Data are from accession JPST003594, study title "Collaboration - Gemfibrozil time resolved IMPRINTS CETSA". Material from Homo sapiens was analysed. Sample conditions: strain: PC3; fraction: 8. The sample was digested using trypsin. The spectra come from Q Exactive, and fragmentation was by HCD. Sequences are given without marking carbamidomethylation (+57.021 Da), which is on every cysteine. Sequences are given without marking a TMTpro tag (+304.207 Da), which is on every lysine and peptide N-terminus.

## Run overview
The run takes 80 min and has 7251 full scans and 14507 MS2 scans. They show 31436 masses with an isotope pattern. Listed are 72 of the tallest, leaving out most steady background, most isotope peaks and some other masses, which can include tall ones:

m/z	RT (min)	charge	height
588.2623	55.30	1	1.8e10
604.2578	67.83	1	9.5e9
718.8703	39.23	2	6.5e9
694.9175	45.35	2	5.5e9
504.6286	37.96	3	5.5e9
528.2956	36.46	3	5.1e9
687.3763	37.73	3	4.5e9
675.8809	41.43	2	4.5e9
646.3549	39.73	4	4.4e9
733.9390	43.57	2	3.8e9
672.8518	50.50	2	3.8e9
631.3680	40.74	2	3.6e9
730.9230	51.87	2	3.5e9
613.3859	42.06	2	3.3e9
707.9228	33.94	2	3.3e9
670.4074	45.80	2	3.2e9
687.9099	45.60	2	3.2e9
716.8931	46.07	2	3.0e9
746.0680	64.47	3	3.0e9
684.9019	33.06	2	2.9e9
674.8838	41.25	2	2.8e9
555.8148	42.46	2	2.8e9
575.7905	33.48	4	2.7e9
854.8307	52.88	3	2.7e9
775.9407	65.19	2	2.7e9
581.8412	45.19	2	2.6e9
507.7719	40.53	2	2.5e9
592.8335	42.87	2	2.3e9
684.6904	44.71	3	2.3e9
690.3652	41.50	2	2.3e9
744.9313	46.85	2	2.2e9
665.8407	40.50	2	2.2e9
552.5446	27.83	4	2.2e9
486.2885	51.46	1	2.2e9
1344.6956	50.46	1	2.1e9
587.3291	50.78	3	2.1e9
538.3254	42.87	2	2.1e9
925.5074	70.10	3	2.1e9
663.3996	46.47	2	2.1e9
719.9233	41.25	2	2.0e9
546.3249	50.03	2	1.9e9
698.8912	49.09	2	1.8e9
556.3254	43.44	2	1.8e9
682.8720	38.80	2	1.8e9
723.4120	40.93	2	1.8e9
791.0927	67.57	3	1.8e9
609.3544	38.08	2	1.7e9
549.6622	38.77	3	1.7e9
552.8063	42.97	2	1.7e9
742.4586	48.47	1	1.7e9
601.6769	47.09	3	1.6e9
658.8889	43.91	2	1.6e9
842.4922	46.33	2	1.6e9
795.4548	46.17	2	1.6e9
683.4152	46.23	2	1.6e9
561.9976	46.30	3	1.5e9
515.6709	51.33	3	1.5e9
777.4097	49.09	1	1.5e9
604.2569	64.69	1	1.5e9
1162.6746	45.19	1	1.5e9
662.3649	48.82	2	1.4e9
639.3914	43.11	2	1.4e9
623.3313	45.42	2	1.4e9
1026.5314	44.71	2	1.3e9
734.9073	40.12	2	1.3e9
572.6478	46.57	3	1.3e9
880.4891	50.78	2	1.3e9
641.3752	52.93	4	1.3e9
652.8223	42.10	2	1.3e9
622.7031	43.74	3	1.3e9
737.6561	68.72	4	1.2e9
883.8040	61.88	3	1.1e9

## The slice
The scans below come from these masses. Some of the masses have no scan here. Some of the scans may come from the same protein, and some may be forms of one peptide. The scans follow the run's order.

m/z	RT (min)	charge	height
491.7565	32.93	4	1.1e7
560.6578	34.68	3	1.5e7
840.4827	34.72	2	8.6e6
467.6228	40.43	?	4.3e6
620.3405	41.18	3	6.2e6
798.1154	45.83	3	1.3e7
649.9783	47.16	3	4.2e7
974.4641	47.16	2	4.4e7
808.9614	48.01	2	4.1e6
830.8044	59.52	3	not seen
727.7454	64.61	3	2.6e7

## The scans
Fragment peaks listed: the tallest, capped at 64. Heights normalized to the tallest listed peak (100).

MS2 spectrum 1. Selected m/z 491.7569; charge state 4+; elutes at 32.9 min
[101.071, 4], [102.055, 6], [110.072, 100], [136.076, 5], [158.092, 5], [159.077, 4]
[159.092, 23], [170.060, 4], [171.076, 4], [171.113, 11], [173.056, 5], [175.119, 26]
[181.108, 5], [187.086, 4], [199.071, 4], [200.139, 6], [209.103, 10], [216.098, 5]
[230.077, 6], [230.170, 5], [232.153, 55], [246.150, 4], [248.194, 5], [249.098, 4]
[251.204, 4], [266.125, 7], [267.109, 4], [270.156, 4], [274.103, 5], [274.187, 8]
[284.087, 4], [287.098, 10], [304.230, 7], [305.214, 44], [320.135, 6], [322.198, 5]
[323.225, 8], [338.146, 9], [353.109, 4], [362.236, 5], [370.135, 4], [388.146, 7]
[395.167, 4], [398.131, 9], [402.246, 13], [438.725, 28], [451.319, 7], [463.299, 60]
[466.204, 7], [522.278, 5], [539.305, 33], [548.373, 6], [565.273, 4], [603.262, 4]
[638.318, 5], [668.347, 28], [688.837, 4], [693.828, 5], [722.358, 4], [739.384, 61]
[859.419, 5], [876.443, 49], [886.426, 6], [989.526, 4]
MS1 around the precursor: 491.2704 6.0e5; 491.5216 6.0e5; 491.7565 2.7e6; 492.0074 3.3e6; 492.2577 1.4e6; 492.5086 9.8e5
Matches:
1) WPTGDNIHAEHQVR | secure
Protein: Pumilio homolog 1 (PUM1, Q14671)
Labelled peaks: {"y_1 +R": 175.119, "y_2 +V": 274.187, "y_3 +Q": 402.246, "y_4 +H": 539.305, "y_4++": 270.156, "y_5 +E": 668.347, "y_6 +A": 739.384, "y_7 +H": 876.443, "y_7++": 438.725, "y_8 +I": 989.526, "y_11++ +GDN": 638.318, "y_12++ +T": 688.837, "y_1-NH3": 158.092, "y_4-NH3": 522.278, "y_6-NH3": 722.358, "y_7-NH3": 859.419, "a_1": 463.299, "internal TG": 159.077, "internal GD": 173.056, "internal HA-CO": 181.108, "internal HA": 209.103, "internal DN": 230.077, "internal EH-H2O": 249.098, "internal HQ": 266.125, "internal EH": 267.109, "internal TGD": 274.103, "internal GDN": 287.098, "internal HAE-H2O": 320.135, "internal HAE": 338.146, "internal TGDN": 388.146, "internal EHQ": 395.167, "internal AEHQ": 466.204, "imm(Q)": 101.071, "imm(E)": 102.055, "imm(H)": 110.072, "imm(W)": 159.092, "tag ion": 305.214}

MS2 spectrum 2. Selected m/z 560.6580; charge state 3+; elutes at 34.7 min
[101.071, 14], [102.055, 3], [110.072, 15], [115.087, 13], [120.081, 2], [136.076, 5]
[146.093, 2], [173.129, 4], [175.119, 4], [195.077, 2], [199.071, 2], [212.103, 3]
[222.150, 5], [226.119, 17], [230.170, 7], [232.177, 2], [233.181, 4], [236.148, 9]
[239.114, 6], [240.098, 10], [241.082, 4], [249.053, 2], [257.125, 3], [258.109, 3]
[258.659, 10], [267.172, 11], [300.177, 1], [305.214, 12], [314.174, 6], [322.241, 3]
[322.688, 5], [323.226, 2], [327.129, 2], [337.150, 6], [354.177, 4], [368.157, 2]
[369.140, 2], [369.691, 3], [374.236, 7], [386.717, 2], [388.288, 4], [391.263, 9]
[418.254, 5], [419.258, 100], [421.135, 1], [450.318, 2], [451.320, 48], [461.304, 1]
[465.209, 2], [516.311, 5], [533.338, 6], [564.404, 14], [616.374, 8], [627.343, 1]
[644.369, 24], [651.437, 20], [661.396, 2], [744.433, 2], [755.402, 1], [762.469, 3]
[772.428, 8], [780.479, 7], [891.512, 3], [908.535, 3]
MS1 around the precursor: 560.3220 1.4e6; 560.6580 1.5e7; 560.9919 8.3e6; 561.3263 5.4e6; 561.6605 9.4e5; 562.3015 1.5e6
Matches:
1) NPQQQESLK | secure
Protein: BAG family molecular chaperone regulator 2 (BAG2, O95816)
Labelled peaks: {"y_1 +K": 451.320, "y_2 +L": 564.404, "y_3 +S": 651.437, "y_4 +E": 780.479, "y_5 +Q": 908.535, "b_1 +N": 419.258, "b_2 +P": 516.311, "b_3 +Q": 644.369, "b_4 +Q": 772.428, "y_4-H2O": 762.469, "y_5-NH3": 891.512, "b_3-NH3": 627.343, "b_4-NH3": 755.402, "a_1": 391.263, "a_3": 616.374, "a_4": 744.433, "internal PQ": 226.119, "internal QE-H2O": 240.098, "internal QQ": 257.125, "internal QE": 258.109, "internal PQQ": 354.177, "imm(Q)": 101.071, "imm(E)": 102.055, "tag ion": 305.214}

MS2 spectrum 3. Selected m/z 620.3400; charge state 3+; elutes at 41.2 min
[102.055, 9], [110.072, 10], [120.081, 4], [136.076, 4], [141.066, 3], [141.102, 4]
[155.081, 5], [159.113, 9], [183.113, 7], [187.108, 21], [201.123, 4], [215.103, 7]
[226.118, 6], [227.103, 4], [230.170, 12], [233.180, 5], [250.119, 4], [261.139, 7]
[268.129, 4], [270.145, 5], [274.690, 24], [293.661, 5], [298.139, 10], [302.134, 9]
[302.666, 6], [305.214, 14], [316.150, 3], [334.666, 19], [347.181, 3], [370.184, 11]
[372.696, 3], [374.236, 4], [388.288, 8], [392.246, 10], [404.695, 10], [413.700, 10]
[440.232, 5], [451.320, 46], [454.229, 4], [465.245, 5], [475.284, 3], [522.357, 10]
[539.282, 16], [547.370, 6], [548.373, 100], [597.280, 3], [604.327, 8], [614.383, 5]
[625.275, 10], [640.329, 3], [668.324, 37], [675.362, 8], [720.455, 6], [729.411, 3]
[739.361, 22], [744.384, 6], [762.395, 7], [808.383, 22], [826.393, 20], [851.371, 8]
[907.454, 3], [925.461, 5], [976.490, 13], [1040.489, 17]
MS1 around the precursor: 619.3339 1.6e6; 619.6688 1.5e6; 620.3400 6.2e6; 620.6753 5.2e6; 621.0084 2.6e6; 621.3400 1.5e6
Matches:
1) SM[Oxidation]EASVDVTAPK | secure
Protein: Protein AHNAK2 (AHNAK2, Q8IVF2)
Labelled peaks: {"y_1 +K": 451.320, "y_2 +P": 548.373, "y_2++": 274.690, "y_4 +TA": 720.455, "b_1 +S": 392.246, "b_2 +M[Oxidation]": 539.282, "b_3 +E": 668.324, "b_4 +A": 739.361, "b_5 +S": 826.393, "b_6 +V": 925.461, "b_7 +D": 1040.489, "b_2-CH4SO": 475.284, "b_3-CH4SO": 604.327, "b_4-CH4SO": 675.362, "b_5-CH4SO": 762.395, "b_5-H2O": 808.383, "b_6-H2O": 907.454, "b_7-CH4SO": 976.490, "a_3": 640.329, "internal SV-CO": 159.113, "internal VT-H2O": 183.113, "internal SV": 187.108, "internal VT": 201.123, "internal VD": 215.103, "internal TAP": 270.145, "internal DVT-H2O": 298.139, "internal SVD": 302.134, "internal DVT": 316.150, "imm(E)": 102.055, "tag ion": 305.214}

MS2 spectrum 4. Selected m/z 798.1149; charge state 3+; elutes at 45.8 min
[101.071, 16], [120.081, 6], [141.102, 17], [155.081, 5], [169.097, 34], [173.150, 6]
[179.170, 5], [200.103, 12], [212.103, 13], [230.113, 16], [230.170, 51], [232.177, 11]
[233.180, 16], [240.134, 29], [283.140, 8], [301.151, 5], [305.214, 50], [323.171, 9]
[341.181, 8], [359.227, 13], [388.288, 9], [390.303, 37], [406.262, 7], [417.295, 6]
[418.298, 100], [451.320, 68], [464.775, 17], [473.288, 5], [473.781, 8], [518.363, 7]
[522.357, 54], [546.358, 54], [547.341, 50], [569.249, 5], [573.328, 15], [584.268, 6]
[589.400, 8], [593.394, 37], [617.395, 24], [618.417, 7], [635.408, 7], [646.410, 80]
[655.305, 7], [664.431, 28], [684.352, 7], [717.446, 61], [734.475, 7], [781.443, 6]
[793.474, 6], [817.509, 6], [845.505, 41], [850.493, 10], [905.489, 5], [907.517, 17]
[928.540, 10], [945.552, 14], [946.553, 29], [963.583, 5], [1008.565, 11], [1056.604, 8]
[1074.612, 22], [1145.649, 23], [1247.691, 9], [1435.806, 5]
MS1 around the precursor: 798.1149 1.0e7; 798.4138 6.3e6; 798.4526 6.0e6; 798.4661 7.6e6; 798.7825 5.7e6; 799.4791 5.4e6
Matches:
1) LEVAQTQAPAATGGEAAAK | secure
Protein: Protein AHNAK2 (AHNAK2, Q8IVF2)
Labelled peaks: {"y_1 +K": 451.320, "y_2 +A": 522.357, "y_3 +A": 593.394, "y_4 +A": 664.431, "y_5 +E": 793.474, "y_6 +G": 850.493, "y_7 +G": 907.517, "y_8 +T": 1008.565, "y_11 +PAA": 1247.691, "b_1 +L": 418.298, "b_2 +E": 547.341, "b_3 +V": 646.410, "b_4 +A": 717.446, "b_5 +Q": 845.505, "b_6 +T": 946.553, "b_7 +Q": 1074.612, "b_8 +A": 1145.649, "b_6-H2O": 928.540, "b_7-H2O": 1056.604, "a_1": 390.303, "a_3": 618.417, "a_5": 817.509, "internal AP-CO": 141.102, "internal AP": 169.097, "internal AQ": 200.103, "internal QT-H2O": 212.103, "internal QT": 230.113, "internal APA": 240.134, "internal AQT-H2O": 283.140, "internal AQT": 301.151, "internal PAAT": 341.181, "imm(Q)": 101.071, "tag ion": 305.214}

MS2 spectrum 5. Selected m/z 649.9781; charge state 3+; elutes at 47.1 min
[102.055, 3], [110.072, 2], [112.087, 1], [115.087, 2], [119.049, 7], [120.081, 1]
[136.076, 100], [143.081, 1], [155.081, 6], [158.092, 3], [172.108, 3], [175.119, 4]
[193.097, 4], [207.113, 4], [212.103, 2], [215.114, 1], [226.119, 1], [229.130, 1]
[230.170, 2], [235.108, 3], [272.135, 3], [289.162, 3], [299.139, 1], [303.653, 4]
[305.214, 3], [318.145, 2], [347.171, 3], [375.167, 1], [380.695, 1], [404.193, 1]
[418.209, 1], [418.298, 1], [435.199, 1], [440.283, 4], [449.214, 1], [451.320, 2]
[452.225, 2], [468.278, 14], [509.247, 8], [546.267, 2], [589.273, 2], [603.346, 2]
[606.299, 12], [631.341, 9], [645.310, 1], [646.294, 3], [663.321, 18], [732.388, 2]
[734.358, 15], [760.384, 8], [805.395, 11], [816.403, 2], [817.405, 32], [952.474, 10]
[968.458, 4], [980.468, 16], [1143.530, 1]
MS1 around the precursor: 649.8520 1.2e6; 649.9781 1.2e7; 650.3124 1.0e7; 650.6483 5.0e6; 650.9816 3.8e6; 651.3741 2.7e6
Matches:
1) YYEGYYAAGPGYGGR | secure
Protein: Lipoma-preferred partner (LPP, Q93052)
Labelled peaks: {"y_1 +R": 175.119, "y_3 +GG": 289.162, "y_4 +Y": 452.225, "y_5 +G": 509.247, "y_6 +P": 606.299, "y_6++": 303.653, "y_7 +G": 663.321, "y_8 +A": 734.358, "y_9 +A": 805.395, "y_10 +Y": 968.458, "b_1 +Y": 468.278, "b_2 +Y": 631.341, "b_3 +E": 760.384, "b_4 +G": 817.405, "b_5 +Y": 980.468, "b_6 +Y": 1143.530, "y_1-NH3": 158.092, "y_2-NH3": 215.114, "y_3-NH3": 272.135, "y_4-NH3": 435.199, "y_6-NH3": 589.273, "y_7-NH3": 646.294, "a_1": 440.283, "a_2": 603.346, "a_3": 732.388, "a_5": 952.474, "internal AA-CO": 115.087, "internal AA": 143.081, "internal GP": 155.081, "internal YA-CO": 207.113, "internal GPG": 212.103, "internal AGP": 226.119, "internal YA": 235.108, "internal PGY": 318.145, "internal GPGY": 375.167, "imm(E)": 102.055, "imm(R-NH3)": 112.087, "imm(Y)": 136.076, "tag ion": 305.214}

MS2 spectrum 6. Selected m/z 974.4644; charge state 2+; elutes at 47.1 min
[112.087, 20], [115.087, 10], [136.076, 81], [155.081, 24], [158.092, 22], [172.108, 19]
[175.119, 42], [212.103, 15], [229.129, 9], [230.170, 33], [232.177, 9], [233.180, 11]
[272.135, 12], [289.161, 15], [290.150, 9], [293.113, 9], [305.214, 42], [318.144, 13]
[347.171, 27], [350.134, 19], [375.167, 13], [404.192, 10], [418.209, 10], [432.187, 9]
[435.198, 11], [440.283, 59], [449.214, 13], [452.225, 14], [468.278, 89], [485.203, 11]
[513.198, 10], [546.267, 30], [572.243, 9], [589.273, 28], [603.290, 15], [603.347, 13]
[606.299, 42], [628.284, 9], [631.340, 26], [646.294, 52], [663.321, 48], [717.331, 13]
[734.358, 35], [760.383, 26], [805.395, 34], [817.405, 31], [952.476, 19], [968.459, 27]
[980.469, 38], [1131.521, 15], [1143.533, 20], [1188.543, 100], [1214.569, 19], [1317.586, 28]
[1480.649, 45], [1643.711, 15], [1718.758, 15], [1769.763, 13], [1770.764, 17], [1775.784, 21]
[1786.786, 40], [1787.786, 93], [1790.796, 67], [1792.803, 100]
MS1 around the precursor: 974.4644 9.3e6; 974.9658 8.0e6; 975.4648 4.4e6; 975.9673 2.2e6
The same neutral mass as scan 5, at another charge and at about the same time. Recurring here: that scan's y_1, y_3, y_4, y_6, y_7, y_8, y_9 and y_10.
Matches:
1) YYEGYYAAGPGYGGR | secure
Protein: Lipoma-preferred partner (LPP, Q93052)
Labelled peaks: {"y_1 +R": 175.119, "y_3 +GG": 289.161, "y_4 +Y": 452.225, "y_6 +PG": 606.299, "y_7 +G": 663.321, "y_8 +A": 734.358, "y_9 +A": 805.395, "y_10 +Y": 968.459, "y_11 +Y": 1131.521, "y_12 +G": 1188.543, "y_13 +E": 1317.586, "y_14 +Y": 1480.649, "b_1 +Y": 468.278, "b_2 +Y": 631.340, "b_3 +E": 760.383, "b_4 +G": 817.405, "b_5 +Y": 980.469, "b_6 +Y": 1143.533, "b_7 +A": 1214.569, "y_1-NH3": 158.092, "y_3-NH3": 272.135, "y_4-NH3": 435.198, "y_6-NH3": 589.273, "y_7-NH3": 646.294, "y_8-NH3": 717.331, "a_1": 440.283, "a_2": 603.347, "a_5": 952.476, "internal GP": 155.081, "internal GPG": 212.103, "internal YE": 293.113, "internal PGY": 318.144, "internal YEG": 350.134, "internal GPGY": 375.167, "internal PGYGG": 432.187, "internal YEGY": 513.198, "imm(R-NH3)": 112.087, "imm(Y)": 136.076, "tag ion": 305.214}

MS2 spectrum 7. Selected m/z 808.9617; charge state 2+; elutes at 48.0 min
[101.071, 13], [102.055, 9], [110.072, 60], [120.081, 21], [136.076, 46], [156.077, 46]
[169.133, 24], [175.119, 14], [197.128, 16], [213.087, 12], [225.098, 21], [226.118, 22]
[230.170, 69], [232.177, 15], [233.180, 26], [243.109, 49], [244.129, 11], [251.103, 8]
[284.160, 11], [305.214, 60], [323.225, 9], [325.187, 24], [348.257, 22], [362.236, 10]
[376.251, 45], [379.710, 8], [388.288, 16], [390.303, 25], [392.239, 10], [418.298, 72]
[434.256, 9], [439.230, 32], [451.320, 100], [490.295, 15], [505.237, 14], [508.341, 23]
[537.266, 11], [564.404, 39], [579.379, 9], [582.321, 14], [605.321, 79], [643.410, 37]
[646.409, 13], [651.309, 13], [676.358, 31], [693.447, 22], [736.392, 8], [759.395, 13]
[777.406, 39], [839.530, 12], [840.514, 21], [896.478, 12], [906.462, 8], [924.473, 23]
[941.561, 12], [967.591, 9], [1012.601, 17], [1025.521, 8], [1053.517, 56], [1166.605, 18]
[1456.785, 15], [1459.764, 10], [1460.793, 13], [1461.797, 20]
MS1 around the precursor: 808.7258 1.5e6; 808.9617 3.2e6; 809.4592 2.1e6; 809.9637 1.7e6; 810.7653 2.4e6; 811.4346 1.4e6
Matches:
1) ANDATFEIK | secure
Protein: Pyruvate dehydrogenase E1 component subunit alpha, somatic form, mitochondrial (PDHA1, P08559)
Labelled peaks: {"y_1 +K": 451.320, "y_2 +I": 564.404, "y_3 +E": 693.447, "y_4 +F": 840.514, "y_5 +T": 941.561, "y_6 +A": 1012.601, "b_1 +A": 376.251, "b_2 +N": 490.295, "b_3 +D": 605.321, "b_4 +A": 676.358, "b_5 +T": 777.406, "b_6 +F": 924.473, "b_7 +E": 1053.517, "b_8 +I": 1166.605, "b_5-H2O": 759.395, "b_6-H2O": 906.462, "a_1": 348.257, "a_6": 896.478, "a_7": 1025.521, "imm(E)": 102.055, "imm(F)": 120.081, "tag ion": 305.214}

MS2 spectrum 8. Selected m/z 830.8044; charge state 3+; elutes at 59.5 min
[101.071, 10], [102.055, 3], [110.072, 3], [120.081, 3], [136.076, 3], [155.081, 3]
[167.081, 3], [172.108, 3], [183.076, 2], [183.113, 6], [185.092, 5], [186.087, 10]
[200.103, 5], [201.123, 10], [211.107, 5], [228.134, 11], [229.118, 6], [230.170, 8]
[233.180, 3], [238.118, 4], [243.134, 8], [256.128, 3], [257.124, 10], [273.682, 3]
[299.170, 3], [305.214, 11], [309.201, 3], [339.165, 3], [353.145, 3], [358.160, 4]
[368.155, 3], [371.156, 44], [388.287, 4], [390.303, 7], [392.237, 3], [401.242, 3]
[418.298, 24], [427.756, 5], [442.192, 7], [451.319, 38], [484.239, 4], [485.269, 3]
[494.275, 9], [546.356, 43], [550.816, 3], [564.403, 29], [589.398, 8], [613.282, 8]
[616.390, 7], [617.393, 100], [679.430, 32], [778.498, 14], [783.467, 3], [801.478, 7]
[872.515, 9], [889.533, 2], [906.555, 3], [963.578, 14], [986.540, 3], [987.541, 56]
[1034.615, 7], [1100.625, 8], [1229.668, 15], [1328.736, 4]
Matches:
1) IQAPSADLEVQAGQVDLK | secure
Protein: Protein AHNAK2 (AHNAK2, Q8IVF2)
Labelled peaks: {"y_1 +K": 451.319, "y_2 +L": 564.403, "y_3 +D": 679.430, "y_4 +V": 778.498, "y_5 +Q": 906.555, "y_6 +G": 963.578, "y_7 +A": 1034.615, "b_1 +I": 418.298, "b_2 +Q": 546.356, "b_3 +A": 617.393, "b_5 +PS": 801.478, "b_6 +A": 872.515, "b_7 +D": 987.541, "b_8 +L": 1100.625, "b_9 +E": 1229.668, "b_10 +V": 1328.736, "y_5-NH3": 889.533, "b_5-H2O": 783.467, "a_1": 390.303, "a_3": 589.398, "internal PS-H2O": 167.081, "internal QA-CO": 172.108, "internal PS": 185.092, "internal GQ": 186.087, "internal QA": 200.103, "internal DL-CO": 201.123, "internal VQ": 228.134, "internal DL": 229.118, "internal APS-H2O": 238.118, "internal LE": 243.134, "internal APS": 256.128, "internal QAG": 257.124, "internal VQA": 299.170, "internal DLE": 358.160, "internal PSAD": 371.156, "internal PSADL": 484.239, "internal PSADLE": 613.282, "imm(Q)": 101.071, "imm(E)": 102.055, "tag ion": 305.214}

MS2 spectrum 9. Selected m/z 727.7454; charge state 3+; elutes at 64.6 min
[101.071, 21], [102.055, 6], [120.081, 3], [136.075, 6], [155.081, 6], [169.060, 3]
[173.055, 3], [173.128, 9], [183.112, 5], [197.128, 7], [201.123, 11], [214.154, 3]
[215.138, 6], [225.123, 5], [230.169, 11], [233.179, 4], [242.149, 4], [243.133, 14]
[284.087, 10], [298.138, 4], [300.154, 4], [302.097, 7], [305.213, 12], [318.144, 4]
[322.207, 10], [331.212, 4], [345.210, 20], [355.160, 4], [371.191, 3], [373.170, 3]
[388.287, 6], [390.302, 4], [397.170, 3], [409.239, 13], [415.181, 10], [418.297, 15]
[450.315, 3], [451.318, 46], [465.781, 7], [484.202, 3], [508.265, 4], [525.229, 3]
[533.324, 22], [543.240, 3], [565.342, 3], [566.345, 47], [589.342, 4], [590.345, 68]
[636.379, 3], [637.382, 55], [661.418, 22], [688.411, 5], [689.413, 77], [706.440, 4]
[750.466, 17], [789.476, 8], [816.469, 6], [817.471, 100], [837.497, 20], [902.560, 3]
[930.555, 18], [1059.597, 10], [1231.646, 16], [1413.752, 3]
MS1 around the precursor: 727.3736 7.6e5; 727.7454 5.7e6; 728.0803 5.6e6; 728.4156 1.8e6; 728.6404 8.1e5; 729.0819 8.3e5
Matches:
1) LDGVQLEGDLSLADK | secure
Protein: Protein AHNAK2 (AHNAK2, Q8IVF2)
Labelled peaks: {"y_1 +K": 451.318, "y_2 +D": 566.345, "y_3 +A": 637.382, "y_4 +L": 750.466, "y_5 +S": 837.497, "b_1 +L": 418.297, "b_2 +D": 533.324, "b_3 +G": 590.345, "b_4 +V": 689.413, "b_5 +Q": 817.471, "b_6 +L": 930.555, "b_7 +E": 1059.597, "b_9 +GD": 1231.646, "b_11-H2O": 1413.752, "a_1": 390.302, "a_4": 661.418, "a_5": 789.476, "a_6": 902.560, "internal DG": 173.055, "internal LS-CO": 173.128, "internal LS-H2O": 183.112, "internal LS": 201.123, "internal QL-CO": 214.154, "internal LE-CO": 215.138, "internal LE-H2O": 225.123, "internal QL": 242.149, "internal LE": 243.133, "internal EGD-H2O": 284.087, "internal LEG": 300.154, "internal EGD": 302.097, "internal QLE": 371.191, "internal GDLS": 373.170, "internal LEGD": 415.181, "imm(Q)": 101.071, "imm(E)": 102.055, "tag ion": 305.213}

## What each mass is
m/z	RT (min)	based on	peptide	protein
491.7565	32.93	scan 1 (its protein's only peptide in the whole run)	WPTGDNIHAEHQVR	PUM1 (rests on one peptide)
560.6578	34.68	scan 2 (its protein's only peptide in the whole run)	NPQQQESLK	BAG2 (rests on one peptide)
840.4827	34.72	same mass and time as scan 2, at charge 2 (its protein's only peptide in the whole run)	NPQQQESLK	BAG2 (rests on one peptide)
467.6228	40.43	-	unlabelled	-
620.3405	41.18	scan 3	SM[Oxidation]EASVDVTAPK	AHNAK2
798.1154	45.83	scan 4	LEVAQTQAPAATGGEAAAK	AHNAK2
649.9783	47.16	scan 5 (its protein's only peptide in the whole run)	YYEGYYAAGPGYGGR	LPP (rests on one peptide)
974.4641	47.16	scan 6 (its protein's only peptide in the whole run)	YYEGYYAAGPGYGGR	LPP (rests on one peptide)
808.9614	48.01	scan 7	ANDATFEIK	PDHA1
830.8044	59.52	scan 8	IQAPSADLEVQAGQVDLK	AHNAK2
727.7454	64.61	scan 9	LDGVQLEGDLSLADK	AHNAK2

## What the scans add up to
- Scans 3, 4, 8 and 9: 4 peptides of Protein AHNAK2 (AHNAK2, Q8IVF2). These scans cover residues 3986-3997, 4110-4124, 4513-4530 and 5213-5231 of its 5795 residues.